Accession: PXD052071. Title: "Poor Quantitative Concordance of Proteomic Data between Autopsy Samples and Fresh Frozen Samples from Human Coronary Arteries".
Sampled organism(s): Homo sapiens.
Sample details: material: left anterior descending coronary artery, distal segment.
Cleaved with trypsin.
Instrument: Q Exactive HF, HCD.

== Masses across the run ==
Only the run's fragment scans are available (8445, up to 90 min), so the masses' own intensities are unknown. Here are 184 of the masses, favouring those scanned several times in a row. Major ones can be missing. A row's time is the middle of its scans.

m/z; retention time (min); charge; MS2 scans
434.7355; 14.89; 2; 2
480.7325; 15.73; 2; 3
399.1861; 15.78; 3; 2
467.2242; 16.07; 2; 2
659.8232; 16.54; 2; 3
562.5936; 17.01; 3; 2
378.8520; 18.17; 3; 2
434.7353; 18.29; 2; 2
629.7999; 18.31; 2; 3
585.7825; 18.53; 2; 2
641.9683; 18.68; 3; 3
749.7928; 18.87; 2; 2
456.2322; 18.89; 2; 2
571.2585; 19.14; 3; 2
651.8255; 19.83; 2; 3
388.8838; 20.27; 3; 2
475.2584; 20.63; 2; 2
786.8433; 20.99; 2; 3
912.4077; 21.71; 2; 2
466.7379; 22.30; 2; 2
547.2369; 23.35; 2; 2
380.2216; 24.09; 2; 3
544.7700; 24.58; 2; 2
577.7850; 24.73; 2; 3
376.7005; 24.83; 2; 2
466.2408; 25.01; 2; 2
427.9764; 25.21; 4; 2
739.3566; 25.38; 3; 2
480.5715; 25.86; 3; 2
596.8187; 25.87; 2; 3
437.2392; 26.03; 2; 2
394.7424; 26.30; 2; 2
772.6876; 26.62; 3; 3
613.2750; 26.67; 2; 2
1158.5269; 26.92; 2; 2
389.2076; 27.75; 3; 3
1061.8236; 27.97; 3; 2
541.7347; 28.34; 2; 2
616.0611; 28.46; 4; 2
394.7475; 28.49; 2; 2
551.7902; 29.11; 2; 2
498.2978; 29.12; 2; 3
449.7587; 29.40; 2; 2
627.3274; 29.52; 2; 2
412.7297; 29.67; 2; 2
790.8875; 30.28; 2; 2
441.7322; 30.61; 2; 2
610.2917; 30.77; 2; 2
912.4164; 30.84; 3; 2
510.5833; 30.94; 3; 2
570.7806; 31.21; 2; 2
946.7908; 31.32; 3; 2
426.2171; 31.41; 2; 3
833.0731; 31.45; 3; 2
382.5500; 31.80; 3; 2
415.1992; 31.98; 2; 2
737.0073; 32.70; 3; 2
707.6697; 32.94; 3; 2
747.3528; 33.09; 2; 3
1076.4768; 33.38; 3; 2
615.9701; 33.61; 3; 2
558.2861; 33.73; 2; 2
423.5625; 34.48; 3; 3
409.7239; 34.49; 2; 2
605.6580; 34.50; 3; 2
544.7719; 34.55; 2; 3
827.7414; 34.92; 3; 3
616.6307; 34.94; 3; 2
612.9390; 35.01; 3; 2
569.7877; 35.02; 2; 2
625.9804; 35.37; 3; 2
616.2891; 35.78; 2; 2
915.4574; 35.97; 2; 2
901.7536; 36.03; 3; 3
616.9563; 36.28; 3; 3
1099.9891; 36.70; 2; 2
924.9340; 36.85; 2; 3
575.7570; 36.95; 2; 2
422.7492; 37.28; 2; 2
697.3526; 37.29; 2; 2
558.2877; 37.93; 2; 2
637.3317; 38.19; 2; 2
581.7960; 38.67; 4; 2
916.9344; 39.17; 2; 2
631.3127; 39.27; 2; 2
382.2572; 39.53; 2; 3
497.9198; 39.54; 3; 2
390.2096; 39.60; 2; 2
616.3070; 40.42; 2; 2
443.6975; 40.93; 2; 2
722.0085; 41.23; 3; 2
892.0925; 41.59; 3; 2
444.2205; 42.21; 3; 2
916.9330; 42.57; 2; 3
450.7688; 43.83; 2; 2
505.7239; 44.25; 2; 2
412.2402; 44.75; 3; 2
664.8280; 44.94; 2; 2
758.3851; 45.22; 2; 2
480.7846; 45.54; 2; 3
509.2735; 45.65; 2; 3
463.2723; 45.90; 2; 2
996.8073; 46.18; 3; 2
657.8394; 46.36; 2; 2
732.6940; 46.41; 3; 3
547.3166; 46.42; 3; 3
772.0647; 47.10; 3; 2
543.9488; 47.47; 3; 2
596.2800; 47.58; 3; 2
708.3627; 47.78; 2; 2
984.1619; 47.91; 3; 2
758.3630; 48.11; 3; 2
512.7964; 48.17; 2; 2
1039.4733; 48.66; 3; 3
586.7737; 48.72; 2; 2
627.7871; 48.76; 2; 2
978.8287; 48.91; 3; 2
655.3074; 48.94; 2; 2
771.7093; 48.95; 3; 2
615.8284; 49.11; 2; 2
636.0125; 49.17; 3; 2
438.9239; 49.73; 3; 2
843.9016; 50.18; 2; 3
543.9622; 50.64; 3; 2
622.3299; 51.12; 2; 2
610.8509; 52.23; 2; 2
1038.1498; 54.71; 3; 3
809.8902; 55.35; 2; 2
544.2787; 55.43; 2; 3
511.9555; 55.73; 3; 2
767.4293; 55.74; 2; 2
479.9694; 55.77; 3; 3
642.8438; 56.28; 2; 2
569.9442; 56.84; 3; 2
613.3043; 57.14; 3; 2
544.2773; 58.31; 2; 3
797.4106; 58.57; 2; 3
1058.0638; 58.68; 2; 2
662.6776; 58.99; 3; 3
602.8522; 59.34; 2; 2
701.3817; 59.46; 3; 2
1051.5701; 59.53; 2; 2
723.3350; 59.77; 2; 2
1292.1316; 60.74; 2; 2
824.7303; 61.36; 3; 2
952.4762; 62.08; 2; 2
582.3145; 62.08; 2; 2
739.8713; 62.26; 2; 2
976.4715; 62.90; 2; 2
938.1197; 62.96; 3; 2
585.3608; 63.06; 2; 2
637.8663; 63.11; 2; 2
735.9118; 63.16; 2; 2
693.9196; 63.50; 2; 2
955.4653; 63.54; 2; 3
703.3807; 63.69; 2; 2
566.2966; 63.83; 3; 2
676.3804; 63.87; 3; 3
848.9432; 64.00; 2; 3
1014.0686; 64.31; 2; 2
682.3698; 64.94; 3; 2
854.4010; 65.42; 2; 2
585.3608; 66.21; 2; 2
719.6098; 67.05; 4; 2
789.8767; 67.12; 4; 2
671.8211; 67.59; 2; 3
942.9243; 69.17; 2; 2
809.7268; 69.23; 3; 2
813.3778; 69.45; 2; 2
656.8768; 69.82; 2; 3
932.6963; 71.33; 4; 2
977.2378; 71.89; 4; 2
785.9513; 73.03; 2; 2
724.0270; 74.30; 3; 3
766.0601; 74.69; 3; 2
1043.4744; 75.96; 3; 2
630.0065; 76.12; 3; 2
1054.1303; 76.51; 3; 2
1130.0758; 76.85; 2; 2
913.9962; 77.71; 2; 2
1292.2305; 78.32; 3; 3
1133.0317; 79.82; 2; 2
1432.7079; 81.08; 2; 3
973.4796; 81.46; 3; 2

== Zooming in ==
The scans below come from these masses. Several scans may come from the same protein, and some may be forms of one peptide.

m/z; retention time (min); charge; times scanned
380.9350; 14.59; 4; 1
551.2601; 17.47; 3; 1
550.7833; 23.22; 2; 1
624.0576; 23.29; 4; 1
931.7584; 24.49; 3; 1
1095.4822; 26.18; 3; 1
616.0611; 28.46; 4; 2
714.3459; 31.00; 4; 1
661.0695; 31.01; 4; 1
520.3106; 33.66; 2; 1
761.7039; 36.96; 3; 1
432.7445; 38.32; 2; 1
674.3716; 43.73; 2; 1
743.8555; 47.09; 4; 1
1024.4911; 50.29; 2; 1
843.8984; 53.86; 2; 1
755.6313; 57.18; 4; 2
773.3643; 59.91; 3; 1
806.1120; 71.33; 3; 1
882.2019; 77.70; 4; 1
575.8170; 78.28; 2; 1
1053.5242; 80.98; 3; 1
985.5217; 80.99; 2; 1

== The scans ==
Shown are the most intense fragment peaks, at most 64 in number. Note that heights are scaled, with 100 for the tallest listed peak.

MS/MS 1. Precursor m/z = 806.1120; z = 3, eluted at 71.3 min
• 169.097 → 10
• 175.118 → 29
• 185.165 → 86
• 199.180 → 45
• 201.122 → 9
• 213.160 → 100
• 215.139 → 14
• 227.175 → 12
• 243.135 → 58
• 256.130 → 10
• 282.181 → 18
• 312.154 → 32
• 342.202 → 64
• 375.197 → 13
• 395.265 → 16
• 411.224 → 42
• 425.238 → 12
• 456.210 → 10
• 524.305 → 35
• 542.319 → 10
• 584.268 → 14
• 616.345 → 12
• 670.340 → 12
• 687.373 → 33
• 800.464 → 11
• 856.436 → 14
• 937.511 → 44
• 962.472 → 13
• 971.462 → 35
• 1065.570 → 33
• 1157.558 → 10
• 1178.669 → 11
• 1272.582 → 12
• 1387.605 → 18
Peak identities: 175.118 [y(1) +R]; 375.197 [y(3) +AE]; 616.345 [y(6) +GAI]; 687.373 [y(7) +A]; 800.464 [y(8) +L]; 937.511 [y(9) +H]; 1065.570 [y(10) +Q]; 1178.669 [y(11) +I]; 213.160 [b(2) +VL]; 342.202 [b(3) +E]; 542.319 [b(5) +LS]; 670.340 [y(7)-17]; 524.305 [b(5)-18]; 185.165 [a(2)]; 169.097 [PA internal]; 201.122 [LS internal]; 215.139 [LE-28 internal]; 243.135 [LE internal]; 256.130 [PAS internal]; 282.181 [IPA internal]; 456.210 [PASAE internal]; 584.268 [PASAEQ internal]
First choice: VLELSIPASAEQIQHLAGAIAER - firm
From: Laminin subunit beta-2 (LAMB2, P55268)

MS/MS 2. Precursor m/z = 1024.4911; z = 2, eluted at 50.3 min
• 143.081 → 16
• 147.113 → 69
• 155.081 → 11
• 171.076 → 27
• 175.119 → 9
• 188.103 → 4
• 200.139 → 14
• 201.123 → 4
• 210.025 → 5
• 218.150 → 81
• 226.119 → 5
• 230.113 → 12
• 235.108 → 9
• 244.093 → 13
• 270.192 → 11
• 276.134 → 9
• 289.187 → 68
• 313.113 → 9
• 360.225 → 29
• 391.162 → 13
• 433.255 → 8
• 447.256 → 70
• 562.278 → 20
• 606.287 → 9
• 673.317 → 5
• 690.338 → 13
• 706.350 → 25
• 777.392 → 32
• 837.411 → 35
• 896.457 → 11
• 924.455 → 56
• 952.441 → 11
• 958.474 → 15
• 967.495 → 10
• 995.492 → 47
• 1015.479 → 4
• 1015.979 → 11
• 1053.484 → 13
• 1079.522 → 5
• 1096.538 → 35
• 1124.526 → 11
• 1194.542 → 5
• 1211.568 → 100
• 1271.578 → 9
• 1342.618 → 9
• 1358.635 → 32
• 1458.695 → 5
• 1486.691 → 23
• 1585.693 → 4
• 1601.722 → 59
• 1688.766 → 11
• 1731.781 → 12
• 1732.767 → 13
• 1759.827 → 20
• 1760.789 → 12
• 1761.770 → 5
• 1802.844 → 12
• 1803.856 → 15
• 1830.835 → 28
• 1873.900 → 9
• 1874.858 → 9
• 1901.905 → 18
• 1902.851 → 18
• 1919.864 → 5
Peak identities: 147.113 [y(1) +K]; 218.150 [y(2) +A]; 289.187 [y(3) +A]; 360.225 [y(4) +A]; 447.256 [y(5) +S]; 562.278 [y(6) +D]; 690.338 [y(7) +Q]; 837.411 [y(8) +F]; 952.441 [y(9) +D]; 1053.484 [y(10) +T]; 1124.526 [y(11) +A]; 1271.578 [y(12) +F]; 1342.618 [y(13) +A]; 270.192 [b(2) +RL]; 433.255 [b(3) +Y]; 706.350 [b(6) +GSE]; 777.392 [b(7) +A]; 924.455 [b(8) +F]; 995.492 [b(9) +A]; 1096.538 [b(10) +T]; 1211.568 [b(11) +D]; 606.287 [b(11)^2]; 1358.635 [b(12) +F]; 1486.691 [b(13) +Q]; 1601.722 [b(14) +D]; 1688.766 [b(15) +S]; 1830.835 [b(17) +AA]; 200.139 [y(2)-18]; 201.123 [y(2)-17]; 673.317 [y(7)-17]; 1760.789 [y(17)-18]; 1761.770 [y(17)-17]; 1874.858 [y(18)-17]; 1079.522 [b(10)-17]; 1194.542 [b(11)-17]; 896.457 [a(8)]; 967.495 [a(9)]; 1458.695 [a(13)]; 1802.844 [a(17)]; 1015.479 [p-18^2]; 1015.979 [p-17^2]; 143.081 [AA internal]; 230.113 [SAA internal]; 244.093 [QD internal]; 276.134 [FQ internal]; 391.162 [DFQ internal]; 1803.856 [a(17) 13C]
First choice: RLYGSEAFATDFQDSAAAK - firm
From: Alpha-1-antichymotrypsin (SERPINA3, P01011)

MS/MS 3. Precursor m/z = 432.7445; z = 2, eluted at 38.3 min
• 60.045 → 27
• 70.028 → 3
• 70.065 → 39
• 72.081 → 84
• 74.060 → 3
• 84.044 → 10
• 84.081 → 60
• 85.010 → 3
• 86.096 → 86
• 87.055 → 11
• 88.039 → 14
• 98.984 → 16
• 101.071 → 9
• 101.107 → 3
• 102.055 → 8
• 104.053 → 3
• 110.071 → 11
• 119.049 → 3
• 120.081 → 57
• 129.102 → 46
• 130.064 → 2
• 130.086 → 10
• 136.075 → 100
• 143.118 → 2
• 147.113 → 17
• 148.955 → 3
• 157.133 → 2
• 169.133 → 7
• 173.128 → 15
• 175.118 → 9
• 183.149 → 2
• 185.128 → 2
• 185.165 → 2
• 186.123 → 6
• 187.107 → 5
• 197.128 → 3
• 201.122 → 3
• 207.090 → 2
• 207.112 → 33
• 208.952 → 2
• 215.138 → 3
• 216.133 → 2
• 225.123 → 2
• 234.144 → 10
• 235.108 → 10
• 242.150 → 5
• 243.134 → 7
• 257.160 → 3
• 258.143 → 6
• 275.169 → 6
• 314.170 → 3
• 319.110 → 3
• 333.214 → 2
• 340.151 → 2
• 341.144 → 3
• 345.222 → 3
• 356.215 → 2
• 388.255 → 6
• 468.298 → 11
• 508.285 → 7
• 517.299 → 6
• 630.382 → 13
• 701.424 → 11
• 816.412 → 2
Peak identities: 147.113 [y(1) +K]; 275.169 [y(2) +Q]; 388.255 [y(3) +L]; 517.299 [y(4) +E]; 630.382 [y(5) +L]; 701.424 [y(6) +A]; 235.108 [b(2) +YA]; 129.102 [y(1)-18]; 130.086 [y(1)-17]; 257.160 [y(2)-18]; 258.143 [y(2)-17]; 207.112 [a(2)]; 314.170 [ALE internal]; 356.215 [LEL internal]; 84.044 [Imm-E-18]; 84.081 [Imm-K-17]; 86.096 [Imm-L/I]; 101.071 [Imm-Q]; 101.107 [Imm-K]; 102.055 [Imm-E]; 136.075 [Imm-Y]
First choice: YALELQK - firm
From: Alkaline phosphatase, tissue-nonspecific isozyme (ALPL, P05186)

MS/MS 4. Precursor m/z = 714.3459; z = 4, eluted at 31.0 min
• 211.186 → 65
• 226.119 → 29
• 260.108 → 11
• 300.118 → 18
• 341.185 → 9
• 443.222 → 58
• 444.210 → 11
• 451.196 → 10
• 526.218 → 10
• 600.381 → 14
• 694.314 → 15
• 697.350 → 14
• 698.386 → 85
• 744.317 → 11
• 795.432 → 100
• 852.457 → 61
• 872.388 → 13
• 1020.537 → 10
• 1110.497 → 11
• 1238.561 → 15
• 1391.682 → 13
Peak identities: 698.386 [y(7)]; 795.432 [y(8) +P]; 852.457 [y(9) +G]; 1020.537 [y(11) +PA]; 1391.682 [y(16)]; 1238.561 [b(14)]; 341.185 [y(7)-17^2]; 226.119 [PQ internal]; 300.118 [P(+15.99)GE internal]; 444.210 [EKGE internal]
First choice: GAP(+15.99)GEKGEGGP(+15.99)P(+15.99)GVAGPP(+15.99)GGSGPAGPP(+15.99)GPQGVK - speculative
From: Collagen alpha-1(III) chain (COL3A1, P02461), if the peptide is right

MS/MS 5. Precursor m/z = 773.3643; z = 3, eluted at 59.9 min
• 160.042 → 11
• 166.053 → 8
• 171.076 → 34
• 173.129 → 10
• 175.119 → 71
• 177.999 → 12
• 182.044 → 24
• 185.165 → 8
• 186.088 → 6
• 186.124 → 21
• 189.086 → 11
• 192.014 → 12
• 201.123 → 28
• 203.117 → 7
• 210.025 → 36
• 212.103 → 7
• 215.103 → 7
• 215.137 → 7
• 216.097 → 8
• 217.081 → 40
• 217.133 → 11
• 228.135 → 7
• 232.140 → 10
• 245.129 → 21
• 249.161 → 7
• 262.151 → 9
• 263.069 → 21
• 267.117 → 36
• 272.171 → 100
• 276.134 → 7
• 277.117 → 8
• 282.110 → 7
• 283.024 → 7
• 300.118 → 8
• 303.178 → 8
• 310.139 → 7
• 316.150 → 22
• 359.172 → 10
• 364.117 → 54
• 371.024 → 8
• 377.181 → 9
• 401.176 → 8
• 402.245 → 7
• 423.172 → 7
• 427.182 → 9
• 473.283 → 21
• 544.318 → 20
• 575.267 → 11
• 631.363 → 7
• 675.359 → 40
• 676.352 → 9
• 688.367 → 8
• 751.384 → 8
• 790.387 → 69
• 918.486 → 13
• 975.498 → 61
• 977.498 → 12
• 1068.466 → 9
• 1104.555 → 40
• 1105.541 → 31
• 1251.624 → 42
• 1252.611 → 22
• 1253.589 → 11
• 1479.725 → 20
Peak identities: 175.119 [y(1) +R]; 303.178 [y(2) +Q]; 402.245 [y(3) +V]; 473.283 [y(4) +A]; 544.318 [y(5) +A]; 675.359 [y(6) +M]; 790.387 [y(7) +D]; 918.486 [y(8) +K]; 975.498 [y(9) +G]; 1104.555 [y(10) +E]; 1251.624 [y(11) +F]; 1479.725 [y(13) +DL]; 217.081 [b(2) +TD]; 364.117 [b(3) +M(+15.99)]; 300.118 [b(3)-64]; 189.086 [a(2)]; 173.129 [TV-28 internal]; 186.124 [GK internal]; 201.123 [TV internal]; 215.103 [VD internal]; 228.135 [VQ internal]; 263.069 [DM(+15.99) internal]; 276.134 [FQ internal]; 277.117 [FE internal]; 316.150 [TVD internal]; 359.172 [FQT-18 internal]; 377.181 [FQT internal]; 423.172 [M(+15.99)FQ internal]
First choice: TDM(+15.99)FQTVDLFEGKDMAAVQR - firm
From: Transgelin (TAGLN, Q01995)

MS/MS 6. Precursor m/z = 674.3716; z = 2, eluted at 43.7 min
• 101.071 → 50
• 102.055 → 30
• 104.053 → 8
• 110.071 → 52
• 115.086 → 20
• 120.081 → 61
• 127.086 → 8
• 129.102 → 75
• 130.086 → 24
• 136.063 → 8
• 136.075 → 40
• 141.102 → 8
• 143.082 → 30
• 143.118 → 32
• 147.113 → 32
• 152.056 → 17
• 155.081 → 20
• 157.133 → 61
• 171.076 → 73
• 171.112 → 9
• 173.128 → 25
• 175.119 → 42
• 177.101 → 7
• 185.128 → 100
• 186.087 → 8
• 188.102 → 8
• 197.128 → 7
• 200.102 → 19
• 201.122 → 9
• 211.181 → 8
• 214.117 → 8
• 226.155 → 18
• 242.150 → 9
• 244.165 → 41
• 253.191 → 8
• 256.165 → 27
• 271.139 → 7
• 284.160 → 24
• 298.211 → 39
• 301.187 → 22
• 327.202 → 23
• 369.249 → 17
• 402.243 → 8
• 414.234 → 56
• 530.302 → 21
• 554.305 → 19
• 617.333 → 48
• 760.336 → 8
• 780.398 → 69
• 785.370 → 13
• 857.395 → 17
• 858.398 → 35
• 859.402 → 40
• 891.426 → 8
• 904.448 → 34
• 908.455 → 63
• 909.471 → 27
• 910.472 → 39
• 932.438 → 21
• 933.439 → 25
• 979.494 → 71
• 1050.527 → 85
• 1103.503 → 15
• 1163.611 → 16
Peak identities: 175.119 [y(1) +R]; 402.243 [y(3) +QV]; 530.302 [y(5) +GA]; 617.333 [y(6) +S]; 780.398 [y(7) +Y]; 908.455 [y(8) +Q]; 979.494 [y(9) +A]; 1050.527 [y(10) +A]; 1163.611 [y(11) +I]; 185.128 [b(2) +AL]; 298.211 [b(3) +I]; 369.249 [b(4) +A]; 891.426 [y(8)-17]; 157.133 [a(2)]; 256.165 [IAA internal]; 271.139 [AAQ internal]; 101.071 [Imm-Q]; 136.075 [Imm-Y]
First choice: ALIAAQYSGAQVR - firm
From: Elongation factor 1-gamma (EEF1G, P26641)

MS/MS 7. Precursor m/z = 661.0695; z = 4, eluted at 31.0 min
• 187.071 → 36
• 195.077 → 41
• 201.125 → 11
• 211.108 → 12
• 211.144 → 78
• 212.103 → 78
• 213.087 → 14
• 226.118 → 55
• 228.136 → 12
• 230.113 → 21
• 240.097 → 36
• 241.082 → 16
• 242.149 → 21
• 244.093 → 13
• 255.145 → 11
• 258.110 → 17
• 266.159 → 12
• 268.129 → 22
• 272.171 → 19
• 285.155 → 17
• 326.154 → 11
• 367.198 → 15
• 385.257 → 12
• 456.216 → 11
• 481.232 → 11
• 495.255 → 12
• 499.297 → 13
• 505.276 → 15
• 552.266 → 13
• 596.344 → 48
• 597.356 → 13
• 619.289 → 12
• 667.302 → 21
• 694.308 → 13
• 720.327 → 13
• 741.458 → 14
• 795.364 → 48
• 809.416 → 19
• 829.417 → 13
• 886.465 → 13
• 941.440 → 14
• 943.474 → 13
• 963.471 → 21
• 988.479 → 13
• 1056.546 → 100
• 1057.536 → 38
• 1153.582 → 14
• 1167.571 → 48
Peak identities: 886.465 [y(8)]; 1056.546 [y(10) +P(+15.99)G]; 1153.582 [y(11) +P]; 187.071 [b(2) +GE]; 244.093 [b(3) +G]; 667.302 [b(8)]; 795.364 [b(10) +AG]; 943.474 [y(21)-18^2]; 720.327 [b(9)-18]; 212.103 [GGP internal]; 226.118 [AGP internal]; 228.136 [GVA internal]; 268.129 [GPP(+15.99) internal]; 285.155 [QGV internal]; 367.198 [PP(+15.99)GV internal]; 495.255 [PP(+15.99)GVAG internal]
First choice: GEGGPP(+15.99)GVAGPP(+15.99)GGSGPAGPP(+15.99)GP(+15.99)QGVKGER - speculative
From: Collagen alpha-1(III) chain (COL3A1, P02461), if the peptide is right

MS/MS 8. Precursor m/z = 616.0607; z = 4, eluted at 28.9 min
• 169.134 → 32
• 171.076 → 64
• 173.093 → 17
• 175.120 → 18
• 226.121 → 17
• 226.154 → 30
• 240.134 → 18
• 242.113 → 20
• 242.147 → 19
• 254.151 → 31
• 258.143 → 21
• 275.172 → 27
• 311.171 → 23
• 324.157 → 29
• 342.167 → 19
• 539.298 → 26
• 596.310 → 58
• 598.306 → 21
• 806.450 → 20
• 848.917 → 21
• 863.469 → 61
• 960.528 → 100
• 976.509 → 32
Peak identities: 175.120 [y(1) +R]; 539.298 [y(5)]; 596.310 [y(6) +G]; 806.450 [y(8) +PI]; 863.469 [y(9) +G]; 960.528 [y(10) +P]; 254.151 [b(3) +GPV]; 311.171 [b(4) +G]; 226.154 [a(3)]; 171.076 [P(+15.99)G internal]; 242.113 [GPS internal]
First choice: GPVGPSGPP(+15.99)GKDGTSGHPGPIGPP(+15.99)GPR - speculative
From: Collagen alpha-1(III) chain (COL3A1, P02461), if the peptide is right

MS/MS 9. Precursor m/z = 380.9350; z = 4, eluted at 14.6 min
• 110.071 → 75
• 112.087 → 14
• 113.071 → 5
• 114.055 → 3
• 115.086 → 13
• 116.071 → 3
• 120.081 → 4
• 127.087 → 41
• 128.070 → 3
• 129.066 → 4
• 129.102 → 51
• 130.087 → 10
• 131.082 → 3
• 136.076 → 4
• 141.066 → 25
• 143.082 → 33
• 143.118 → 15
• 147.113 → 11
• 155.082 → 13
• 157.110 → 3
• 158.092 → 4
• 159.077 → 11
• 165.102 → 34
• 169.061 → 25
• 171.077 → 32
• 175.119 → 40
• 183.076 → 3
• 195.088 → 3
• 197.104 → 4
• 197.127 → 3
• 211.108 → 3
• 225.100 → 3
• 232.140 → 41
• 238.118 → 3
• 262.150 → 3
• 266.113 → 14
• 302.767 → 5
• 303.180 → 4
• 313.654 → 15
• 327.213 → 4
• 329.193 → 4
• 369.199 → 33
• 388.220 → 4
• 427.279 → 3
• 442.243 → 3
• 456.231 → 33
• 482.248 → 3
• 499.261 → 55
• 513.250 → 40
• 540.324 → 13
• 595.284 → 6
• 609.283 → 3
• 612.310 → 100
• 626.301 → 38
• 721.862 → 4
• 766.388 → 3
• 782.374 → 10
Peak identities: 175.119 [y(1) +R]; 232.140 [y(2) +G]; 369.199 [y(3) +H]; 456.231 [y(4) +S]; 513.250 [y(5) +G]; 626.301 [y(6) +P(+15.99)]; 313.654 [y(6)^2]; 157.110 [y(1)-18]; 158.092 [y(1)-17]; 169.061 [b(2)-18]; 266.113 [b(3)-18]; 159.077 [a(2)]; 327.213 [GLR internal]; 442.243 [LRGD internal]; 612.310 [P(+15.99)GLRGD internal]; 110.071 [Imm-H]; 112.087 [Imm-R-17]
First choice: EGPP(+15.99)GLRGDP(+15.99)GSHGR - tentative
From: Collagen alpha-2(V) chain (COL5A2, P05997), if the peptide is right

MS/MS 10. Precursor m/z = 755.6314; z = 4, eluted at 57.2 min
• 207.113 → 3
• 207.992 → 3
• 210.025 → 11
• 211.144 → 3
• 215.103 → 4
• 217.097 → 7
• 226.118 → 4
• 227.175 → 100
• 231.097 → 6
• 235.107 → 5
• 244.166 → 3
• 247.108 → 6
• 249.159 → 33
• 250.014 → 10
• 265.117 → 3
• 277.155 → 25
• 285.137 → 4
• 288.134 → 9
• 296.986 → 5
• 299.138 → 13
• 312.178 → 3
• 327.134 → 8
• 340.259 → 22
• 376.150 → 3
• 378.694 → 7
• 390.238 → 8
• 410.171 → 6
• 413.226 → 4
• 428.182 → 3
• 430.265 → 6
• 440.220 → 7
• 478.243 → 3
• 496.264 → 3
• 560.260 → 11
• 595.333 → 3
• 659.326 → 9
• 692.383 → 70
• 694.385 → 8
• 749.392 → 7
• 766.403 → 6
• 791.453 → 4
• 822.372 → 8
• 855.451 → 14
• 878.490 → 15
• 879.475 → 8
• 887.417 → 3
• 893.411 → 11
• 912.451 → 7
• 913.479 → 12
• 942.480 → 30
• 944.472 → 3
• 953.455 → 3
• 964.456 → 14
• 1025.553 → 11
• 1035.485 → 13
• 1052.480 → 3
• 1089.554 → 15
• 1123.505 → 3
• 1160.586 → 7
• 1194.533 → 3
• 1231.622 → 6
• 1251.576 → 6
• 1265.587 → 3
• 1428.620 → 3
Peak identities: 312.178 [y(2) +HR]; 413.226 [y(3) +T]; 560.260 [y(4) +M(+15.99)]; 659.326 [y(5) +V]; 378.694 [y(6)^2 +P]; 855.451 [y(7) +V]; 942.480 [y(8) +S]; 1089.554 [y(9) +F]; 1160.586 [y(10) +A]; 1231.622 [y(11) +A]; 227.175 [b(2) +II]; 340.259 [b(3) +L]; 496.264 [y(4)-64]; 595.333 [y(5)-64]; 692.383 [y(6)-64]; 791.453 [y(7)-64]; 1025.553 [y(9)-64]; 390.238 [ILY internal]; 410.171 [YYT-18 internal]; 428.182 [YYT internal]; 440.220 [LYY internal]; 478.243 [PGSHV internal]
First choice: IILYYTEPGSHVSQEAAAFSVPVM(+15.99)THR - good
From: Collagen alpha-1(XV) chain (COL15A1, P39059)

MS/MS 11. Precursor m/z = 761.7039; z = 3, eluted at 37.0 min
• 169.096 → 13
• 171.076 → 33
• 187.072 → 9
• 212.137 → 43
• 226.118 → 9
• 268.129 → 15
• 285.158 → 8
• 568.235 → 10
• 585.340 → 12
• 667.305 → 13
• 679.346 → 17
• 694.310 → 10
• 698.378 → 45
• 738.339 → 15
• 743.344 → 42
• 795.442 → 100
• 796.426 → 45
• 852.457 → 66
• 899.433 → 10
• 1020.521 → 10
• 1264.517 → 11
Peak identities: none made
First choice: no reliable match

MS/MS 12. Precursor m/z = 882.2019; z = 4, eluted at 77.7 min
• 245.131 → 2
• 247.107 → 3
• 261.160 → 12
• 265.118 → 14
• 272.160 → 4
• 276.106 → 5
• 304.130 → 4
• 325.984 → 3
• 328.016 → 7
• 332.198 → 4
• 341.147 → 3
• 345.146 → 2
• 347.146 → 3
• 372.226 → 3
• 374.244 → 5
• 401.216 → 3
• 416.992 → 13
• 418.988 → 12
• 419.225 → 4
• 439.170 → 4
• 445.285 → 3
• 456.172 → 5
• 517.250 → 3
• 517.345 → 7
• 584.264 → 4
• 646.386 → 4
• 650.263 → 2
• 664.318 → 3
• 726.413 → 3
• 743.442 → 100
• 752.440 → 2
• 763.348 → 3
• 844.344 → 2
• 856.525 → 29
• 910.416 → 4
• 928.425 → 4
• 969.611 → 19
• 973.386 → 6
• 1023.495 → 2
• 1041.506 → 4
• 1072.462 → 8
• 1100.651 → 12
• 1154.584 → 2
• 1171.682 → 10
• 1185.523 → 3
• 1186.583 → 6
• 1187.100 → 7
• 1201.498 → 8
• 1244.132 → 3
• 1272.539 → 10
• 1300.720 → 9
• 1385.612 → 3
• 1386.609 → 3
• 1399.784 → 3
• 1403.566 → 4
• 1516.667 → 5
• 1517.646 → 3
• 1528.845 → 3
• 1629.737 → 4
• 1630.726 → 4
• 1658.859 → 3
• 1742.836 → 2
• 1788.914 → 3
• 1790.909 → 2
Peak identities: 517.345 [y(4)]; 646.386 [y(5) +E]; 743.442 [y(6) +P]; 372.226 [y(6)^2]; 856.525 [y(7) +L]; 969.611 [y(8) +L]; 1100.651 [y(9) +M]; 1171.682 [y(10) +A]; 1300.720 [y(11) +E]; 1399.784 [y(12) +V]; 1528.845 [y(13) +E]; 1788.914 [y(15) +ME]; 1186.583 [y(20)^2]; 265.118 [b(2) +YT]; 726.413 [y(6)-17]; 247.107 [b(2)-18]; 304.130 [b(3)-18]; 245.131 [ML internal]; 261.160 [LF internal]; 272.160 [SAL internal]; 332.198 [ALF internal]; 341.147 [PDQ internal]; 374.244 [LFI internal]; 456.172 [PDQD internal]; 584.264 [PDQDK internal]
First choice: YTGNASALFILPDQDKMEEVEAMLLPETLKR isolated at M+3 - tentative; alternatively YTGN(+0.98)ASALFILPDQDKMEEVEAMLLPETLKR isolated at M+2 - speculative; alternatively YTGNASALFILPDQ(+0.98)DKMEEVEAMLLPETLKR isolated at M+2 - speculative
From: Alpha-1-antichymotrypsin (SERPINA3, P01011)

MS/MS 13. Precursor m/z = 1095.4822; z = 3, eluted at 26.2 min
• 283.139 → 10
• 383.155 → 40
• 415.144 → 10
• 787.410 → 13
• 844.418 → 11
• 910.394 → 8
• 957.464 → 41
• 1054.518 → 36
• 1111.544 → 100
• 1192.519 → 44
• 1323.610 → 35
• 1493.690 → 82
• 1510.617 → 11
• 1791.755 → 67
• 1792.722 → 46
Peak identities: 787.410 [y(8)]; 844.418 [y(9) +G]; 957.464 [y(10) +P(+15.99)]; 1054.518 [y(11) +P]; 1111.544 [y(12) +G]; 1323.610 [y(14) +PD]; 1493.690 [y(16) +P(+15.99)G]; 283.139 [b(4)]; 1192.519 [b(14)]; 1791.755 [b(20)]; 383.155 [P(+15.99)GPD internal]; 415.144 [DP(+15.99)GE internal]
First choice: GPAGPP(+15.99)GGP(+15.99)GDKGDP(+15.99)GEDGQP(+15.99)GPDGPP(+15.99)GPAGTTGQR - speculative
From: Collagen alpha-2(V) chain (COL5A2, P05997), if the peptide is right

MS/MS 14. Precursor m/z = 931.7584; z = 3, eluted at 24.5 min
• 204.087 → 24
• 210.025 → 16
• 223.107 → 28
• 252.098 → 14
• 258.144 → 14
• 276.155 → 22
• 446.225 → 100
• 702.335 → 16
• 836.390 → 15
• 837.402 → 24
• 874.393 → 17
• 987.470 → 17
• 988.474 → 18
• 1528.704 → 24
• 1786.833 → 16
Peak identities: 276.155 [y(2) +EK]; 446.225 [y(4) +P(+15.99)G]; 702.335 [y(7) +AGQ]; 874.393 [y(9) +GD]; 1528.704 [y(16)]; 258.144 [y(2)-18]; 252.098 [b(3)-18]
First choice: DGPP(+15.99)GPAGNTGAP(+15.99)GSP(+15.99)GVSGP(+15.99)KGDAGQP(+15.99)GEK - speculative; alternatively DGPP(+15.99)GP(+15.99)AGNTGAP(+15.99)GSP(+15.99)GVSGPKGDAGQP(+15.99)GEK - speculative; alternatively DGP(+15.99)P(+15.99)GPAGNTGAP(+15.99)GSP(+15.99)GVSGPKGDAGQP(+15.99)GEK - speculative
From: Collagen alpha-1(III) chain (COL3A1, P02461), if the peptide is right

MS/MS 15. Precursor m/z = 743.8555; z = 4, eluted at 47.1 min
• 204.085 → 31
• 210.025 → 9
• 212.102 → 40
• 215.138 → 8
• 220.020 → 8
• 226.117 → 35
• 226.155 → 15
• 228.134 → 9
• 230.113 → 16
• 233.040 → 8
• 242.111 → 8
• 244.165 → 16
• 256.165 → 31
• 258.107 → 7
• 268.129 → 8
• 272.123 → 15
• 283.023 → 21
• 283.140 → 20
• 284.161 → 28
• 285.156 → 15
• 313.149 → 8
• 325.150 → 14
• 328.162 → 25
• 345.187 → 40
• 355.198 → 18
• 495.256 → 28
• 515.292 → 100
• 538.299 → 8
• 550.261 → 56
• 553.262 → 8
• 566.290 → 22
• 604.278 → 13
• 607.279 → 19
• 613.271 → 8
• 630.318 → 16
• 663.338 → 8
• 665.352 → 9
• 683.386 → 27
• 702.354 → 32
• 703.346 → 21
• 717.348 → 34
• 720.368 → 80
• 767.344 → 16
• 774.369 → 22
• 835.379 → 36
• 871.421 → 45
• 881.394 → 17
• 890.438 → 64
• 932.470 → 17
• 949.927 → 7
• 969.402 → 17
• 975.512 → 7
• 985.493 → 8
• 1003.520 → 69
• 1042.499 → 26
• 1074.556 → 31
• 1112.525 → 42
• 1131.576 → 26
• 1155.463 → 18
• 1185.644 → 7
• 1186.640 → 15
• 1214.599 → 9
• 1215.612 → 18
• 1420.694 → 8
Peak identities: 1131.576 [y(10)]; 566.290 [y(10)^2]; 630.318 [y(12)^2 +GA]; 226.117 [b(4)^2]; 283.140 [b(5)^2 +N]; 985.493 [y(9)-17]; 325.150 [b(6)-17^2]
First choice: IAHENTC(+57.02)PQAPQDGPPGAEEAALETLQK - tentative
From: Probable ATP-dependent RNA helicase DHX34 (DHX34, Q14147), if the peptide is right

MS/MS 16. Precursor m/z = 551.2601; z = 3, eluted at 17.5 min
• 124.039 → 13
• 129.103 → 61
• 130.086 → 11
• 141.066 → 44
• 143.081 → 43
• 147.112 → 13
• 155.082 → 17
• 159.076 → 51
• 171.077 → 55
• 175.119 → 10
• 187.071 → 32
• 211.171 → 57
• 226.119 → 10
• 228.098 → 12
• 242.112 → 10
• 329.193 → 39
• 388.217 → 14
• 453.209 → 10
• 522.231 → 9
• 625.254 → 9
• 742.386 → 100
Peak identities: 175.119 [y(1) +R]; 329.193 [y(3) +GP]; 742.386 [y(7)]; 187.071 [b(2) +GE]; 159.076 [a(2)]; 228.098 [GGP(+15.99) internal]; 242.112 [P(+15.99)GA internal]; 453.209 [PGGP(+15.99)GA internal]
First choice: GEPGGP(+15.99)GADGVP(+15.99)GKDGPR - speculative; alternatively GEP(+15.99)GGPGADGVP(+15.99)GKDGPR - speculative
From: Collagen alpha-1(III) chain (COL3A1, P02461), if the peptide is right

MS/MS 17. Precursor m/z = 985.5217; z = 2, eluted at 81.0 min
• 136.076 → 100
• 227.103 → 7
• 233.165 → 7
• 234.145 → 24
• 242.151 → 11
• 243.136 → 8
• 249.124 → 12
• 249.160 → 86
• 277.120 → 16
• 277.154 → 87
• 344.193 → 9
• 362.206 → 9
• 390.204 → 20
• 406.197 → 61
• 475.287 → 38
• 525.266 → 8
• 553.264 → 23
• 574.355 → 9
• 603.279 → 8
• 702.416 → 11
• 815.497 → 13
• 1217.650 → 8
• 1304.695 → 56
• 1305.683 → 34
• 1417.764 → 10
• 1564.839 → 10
Peak identities: 234.145 [y(2) +SK]; 362.206 [y(3) +Q]; 475.287 [y(4) +L]; 574.355 [y(5) +V]; 702.416 [y(6) +Q]; 815.497 [y(7) +I]; 1217.650 [y(10) +EC(+57.02)I]; 1304.695 [y(11) +S]; 1417.764 [y(12) +I]; 1564.839 [y(13) +F]; 277.154 [b(2) +YL]; 406.197 [b(3) +E]; 553.264 [b(4) +F]; 344.193 [y(3)-18]; 249.160 [a(2)]; 242.151 [IQ internal]; 243.136 [LE internal]; 249.124 [EF-28 internal]; 277.120 [EF internal]; 390.204 [LEF internal]; 136.076 [Imm-Y]
First choice: YLEFISEC(+57.02)IIQVLQSK - firm
From: Myoglobin (MB, P02144)

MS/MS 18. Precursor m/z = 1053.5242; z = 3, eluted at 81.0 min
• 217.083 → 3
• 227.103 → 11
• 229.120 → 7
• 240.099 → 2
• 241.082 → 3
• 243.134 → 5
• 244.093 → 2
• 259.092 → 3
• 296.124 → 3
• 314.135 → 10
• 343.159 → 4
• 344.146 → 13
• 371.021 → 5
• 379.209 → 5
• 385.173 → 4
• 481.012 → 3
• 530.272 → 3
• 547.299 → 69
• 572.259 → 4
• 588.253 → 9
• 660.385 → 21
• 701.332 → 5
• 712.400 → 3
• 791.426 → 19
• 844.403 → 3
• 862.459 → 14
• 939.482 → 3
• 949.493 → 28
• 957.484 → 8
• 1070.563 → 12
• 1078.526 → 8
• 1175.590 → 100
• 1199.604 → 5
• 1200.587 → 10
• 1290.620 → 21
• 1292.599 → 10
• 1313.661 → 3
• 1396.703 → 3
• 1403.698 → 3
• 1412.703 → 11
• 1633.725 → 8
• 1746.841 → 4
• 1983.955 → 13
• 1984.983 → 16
Peak identities: 379.209 [y(3) +GFR]; 547.299 [y(5) +PA]; 660.385 [y(6) +L]; 791.426 [y(7) +M]; 862.459 [y(8) +A]; 949.493 [y(9) +S]; 1078.526 [y(10) +E]; 1175.590 [y(11) +P]; 1290.620 [y(12) +D]; 1403.698 [y(13) +L]; 1633.725 [y(15) +DD]; 1746.841 [y(16) +L]; 588.253 [b(5)]; 701.332 [b(6) +L]; 957.484 [b(8) +KQ]; 1070.563 [b(9) +L]; 1199.604 [b(10) +E]; 1313.661 [b(11) +N]; 1412.703 [b(12) +V]; 1983.955 [b(17)]; 530.272 [y(5)-17]; 939.482 [b(8)-18]; 217.083 [SE internal]; 227.103 [PE internal]; 229.120 [LD internal]; 241.082 [EE-18 internal]; 243.134 [EL internal]; 244.093 [EN internal]; 259.092 [EE internal]; 296.124 [PES-18 internal]; 314.135 [PES internal]; 343.159 [ENV internal]; 344.146 [LDD internal]; 385.173 [PESA internal]
First choice: LSEEELKQLENVLDDLDPESAMLPAGFR - firm
From: Tropomodulin-2 (TMOD2, Q9NZR1)

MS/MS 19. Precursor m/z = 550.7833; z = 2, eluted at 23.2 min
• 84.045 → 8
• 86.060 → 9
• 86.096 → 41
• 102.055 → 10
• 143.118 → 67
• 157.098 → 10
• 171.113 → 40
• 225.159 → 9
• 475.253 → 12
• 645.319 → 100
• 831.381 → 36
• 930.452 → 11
Peak identities: 831.381 [y(7)]; 930.452 [y(8) +V]; 171.113 [b(2) +GL]; 143.118 [a(2)]; 84.045 [Imm-Q-17]; 86.096 [Imm-L/I]
First choice: GLVQPGMDQR - tentative
From: Glutamine-rich protein 2 (QRICH2, Q9H0J4), if the peptide is right

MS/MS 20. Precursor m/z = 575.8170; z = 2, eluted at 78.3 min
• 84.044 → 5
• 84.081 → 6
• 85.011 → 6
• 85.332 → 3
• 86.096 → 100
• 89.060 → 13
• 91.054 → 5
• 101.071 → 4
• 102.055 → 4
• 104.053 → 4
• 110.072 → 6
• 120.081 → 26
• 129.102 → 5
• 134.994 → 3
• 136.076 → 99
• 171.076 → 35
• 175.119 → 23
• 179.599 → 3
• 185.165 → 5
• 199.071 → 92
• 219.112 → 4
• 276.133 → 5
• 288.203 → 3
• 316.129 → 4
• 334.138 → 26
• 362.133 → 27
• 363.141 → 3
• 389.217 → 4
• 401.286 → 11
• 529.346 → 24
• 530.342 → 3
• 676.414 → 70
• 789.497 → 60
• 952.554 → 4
Peak identities: 175.119 [y(1) +R]; 288.203 [y(2) +L]; 401.286 [y(3) +L]; 529.346 [y(4) +Q]; 676.414 [y(5) +F]; 789.497 [y(6) +I]; 362.133 [b(3) +TME]; 276.133 [FQ internal]; 389.217 [IFQ internal]; 84.044 [Imm-E-18]; 86.096 [Imm-L/I]; 101.071 [Imm-Q]; 102.055 [Imm-E]; 104.053 [Imm-M]; 120.081 [Imm-F]
First choice: TMEIFQLLR - firm
From: Mediator of RNA polymerase II transcription subunit 30 (MED30, Q96HR3)

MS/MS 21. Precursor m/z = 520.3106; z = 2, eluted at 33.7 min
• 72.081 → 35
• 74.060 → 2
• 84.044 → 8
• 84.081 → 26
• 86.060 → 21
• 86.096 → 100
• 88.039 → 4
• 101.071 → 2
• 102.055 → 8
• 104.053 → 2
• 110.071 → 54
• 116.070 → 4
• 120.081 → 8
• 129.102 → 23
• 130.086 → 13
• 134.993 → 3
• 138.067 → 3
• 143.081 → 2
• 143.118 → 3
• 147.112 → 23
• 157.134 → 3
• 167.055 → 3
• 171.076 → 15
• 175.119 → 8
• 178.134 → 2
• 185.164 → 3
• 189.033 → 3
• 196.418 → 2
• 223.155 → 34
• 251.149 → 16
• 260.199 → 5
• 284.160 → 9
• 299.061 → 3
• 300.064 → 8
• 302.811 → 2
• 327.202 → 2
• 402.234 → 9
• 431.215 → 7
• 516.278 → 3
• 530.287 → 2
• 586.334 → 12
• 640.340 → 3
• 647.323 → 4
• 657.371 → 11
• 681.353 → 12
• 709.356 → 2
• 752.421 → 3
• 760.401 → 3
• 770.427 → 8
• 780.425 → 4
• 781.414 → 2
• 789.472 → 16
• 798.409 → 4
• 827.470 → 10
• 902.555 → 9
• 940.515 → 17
Peak identities: 147.112 [y(1) +K]; 260.199 [y(2) +I]; 789.472 [y(7)]; 902.555 [y(8) +I]; 251.149 [b(2) +HI]; 681.353 [b(6)]; 780.425 [b(7) +V]; 129.102 [y(1)-18]; 130.086 [y(1)-17]; 223.155 [a(2)]; 431.215 [TSLE internal]; 72.081 [Imm-V]; 74.060 [Imm-T]; 84.044 [Imm-E-18]; 84.081 [Imm-K-17]; 86.096 [Imm-L/I]; 102.055 [Imm-E]; 110.071 [Imm-H]
First choice: HITSLEVIK - firm
From: Platelet factor 4 (PF4, P02776) (or a close relative)

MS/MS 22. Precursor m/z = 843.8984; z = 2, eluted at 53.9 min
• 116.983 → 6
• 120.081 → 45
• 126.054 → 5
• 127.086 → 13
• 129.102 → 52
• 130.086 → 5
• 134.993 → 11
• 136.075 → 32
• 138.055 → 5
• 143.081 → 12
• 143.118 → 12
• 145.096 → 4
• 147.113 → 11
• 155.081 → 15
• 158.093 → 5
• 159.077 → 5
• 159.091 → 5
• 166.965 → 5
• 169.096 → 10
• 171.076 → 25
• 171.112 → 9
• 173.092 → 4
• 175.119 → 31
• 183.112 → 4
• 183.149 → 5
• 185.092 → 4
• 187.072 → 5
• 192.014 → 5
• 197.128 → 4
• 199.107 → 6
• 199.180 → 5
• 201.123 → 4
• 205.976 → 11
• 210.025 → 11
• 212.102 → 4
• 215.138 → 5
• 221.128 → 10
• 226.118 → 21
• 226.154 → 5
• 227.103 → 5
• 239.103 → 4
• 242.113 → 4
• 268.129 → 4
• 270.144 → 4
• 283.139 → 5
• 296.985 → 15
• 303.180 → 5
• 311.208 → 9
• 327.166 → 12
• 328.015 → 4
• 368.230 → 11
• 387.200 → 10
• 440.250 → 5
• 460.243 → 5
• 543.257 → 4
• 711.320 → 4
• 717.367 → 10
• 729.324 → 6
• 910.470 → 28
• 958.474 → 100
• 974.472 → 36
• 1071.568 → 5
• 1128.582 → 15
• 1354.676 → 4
Peak identities: 175.119 [y(1) +R]; 303.180 [y(3) +GA]; 717.367 [y(7)]; 958.474 [y(10) +P(+15.99)GA]; 1071.568 [y(11) +I]; 1128.582 [y(12) +G]; 187.072 [b(2) +GE]; 729.324 [b(8)]; 158.093 [y(1)-17]; 711.320 [b(8)-18]; 159.077 [a(2)]; 242.113 [GP(+15.99)A internal]; 543.257 [P(+15.99)GLMGA internal]
First choice: GEMGP(+15.99)AGIP(+15.99)GAP(+15.99)GLMGAR - speculative; alternatively GEM(+15.99)GPAGIP(+15.99)GAP(+15.99)GLMGAR - speculative
From: Collagen alpha-1(III) chain (COL3A1, P02461), if the peptide is right

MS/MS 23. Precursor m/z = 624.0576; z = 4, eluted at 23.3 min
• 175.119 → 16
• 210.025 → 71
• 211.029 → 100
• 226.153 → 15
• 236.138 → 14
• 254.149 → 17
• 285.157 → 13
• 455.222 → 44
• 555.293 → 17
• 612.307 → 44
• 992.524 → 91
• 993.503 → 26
Peak identities: 175.119 [y(1) +R]; 555.293 [y(5)]; 612.307 [y(6) +G]; 992.524 [y(10)]; 254.149 [b(3) +GPV]; 236.138 [b(3)-18]; 226.153 [a(3)]
First choice: GPVGPSGPP(+15.99)GKDGTSGHP(+15.99)GPIGP(+15.99)P(+15.99)GPR - speculative
From: Collagen alpha-1(III) chain (COL3A1, P02461), if the peptide is right

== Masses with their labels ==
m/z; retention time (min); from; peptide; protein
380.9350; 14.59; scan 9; EGPP(+15.99)GLRGDP(+15.99)GSHGR (only a guess); COL5A2, if the peptide is right
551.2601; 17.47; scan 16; GEPGGP(+15.99)GADGVP(+15.99)GKDGPR (only a guess); COL3A1, if the peptide is right
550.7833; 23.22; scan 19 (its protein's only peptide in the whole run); GLVQPGMDQR (uncertain); QRICH2, if the peptide is right (rests on one peptide)
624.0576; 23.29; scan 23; GPVGPSGPP(+15.99)GKDGTSGHP(+15.99)GPIGP(+15.99)P(+15.99)GPR (only a guess); COL3A1, if the peptide is right
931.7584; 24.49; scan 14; DGPP(+15.99)GPAGNTGAP(+15.99)GSP(+15.99)GVSGP(+15.99)KGDAGQP(+15.99)GEK (only a guess); COL3A1, if the peptide is right
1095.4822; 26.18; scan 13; GPAGPP(+15.99)GGP(+15.99)GDKGDP(+15.99)GEDGQP(+15.99)GPDGPP(+15.99)GPAGTTGQR (only a guess); COL5A2, if the peptide is right
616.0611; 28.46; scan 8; GPVGPSGPP(+15.99)GKDGTSGHPGPIGPP(+15.99)GPR (only a guess); COL3A1, if the peptide is right
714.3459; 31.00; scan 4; GAP(+15.99)GEKGEGGP(+15.99)P(+15.99)GVAGPP(+15.99)GGSGPAGPP(+15.99)GPQGVK (only a guess); COL3A1, if the peptide is right
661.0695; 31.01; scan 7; GEGGPP(+15.99)GVAGPP(+15.99)GGSGPAGPP(+15.99)GP(+15.99)QGVKGER (only a guess); COL3A1, if the peptide is right
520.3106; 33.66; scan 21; HITSLEVIK; PF4 (or a close relative)
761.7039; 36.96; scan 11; not assigned; -
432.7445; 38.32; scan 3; YALELQK; ALPL
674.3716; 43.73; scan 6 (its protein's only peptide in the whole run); ALIAAQYSGAQVR; EEF1G (rests on one peptide)
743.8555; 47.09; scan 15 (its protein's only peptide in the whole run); IAHENTC(+57.02)PQAPQDGPPGAEEAALETLQK (uncertain); DHX34, if the peptide is right (rests on one peptide)
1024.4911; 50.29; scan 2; RLYGSEAFATDFQDSAAAK; SERPINA3
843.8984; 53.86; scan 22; GEMGP(+15.99)AGIP(+15.99)GAP(+15.99)GLMGAR (only a guess); COL3A1, if the peptide is right
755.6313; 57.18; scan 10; IILYYTEPGSHVSQEAAAFSVPVM(+15.99)THR; COL15A1
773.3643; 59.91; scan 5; TDM(+15.99)FQTVDLFEGKDMAAVQR; TAGLN
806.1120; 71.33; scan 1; VLELSIPASAEQIQHLAGAIAER; LAMB2
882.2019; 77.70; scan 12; YTGNASALFILPDQDKMEEVEAMLLPETLKR isolated at M+3 (uncertain); SERPINA3
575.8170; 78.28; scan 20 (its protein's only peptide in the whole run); TMEIFQLLR; MED30 (rests on one peptide)
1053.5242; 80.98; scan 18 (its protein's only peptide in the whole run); LSEEELKQLENVLDDLDPESAMLPAGFR; TMOD2 (rests on one peptide)
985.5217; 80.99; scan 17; YLEFISEC(+57.02)IIQVLQSK; MB

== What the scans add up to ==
- Scans 2 and 12: 2 peptides of Alpha-1-antichymotrypsin (SERPINA3, P01011). These scans cover residues 159-177 and 268-298 of its 423 residues.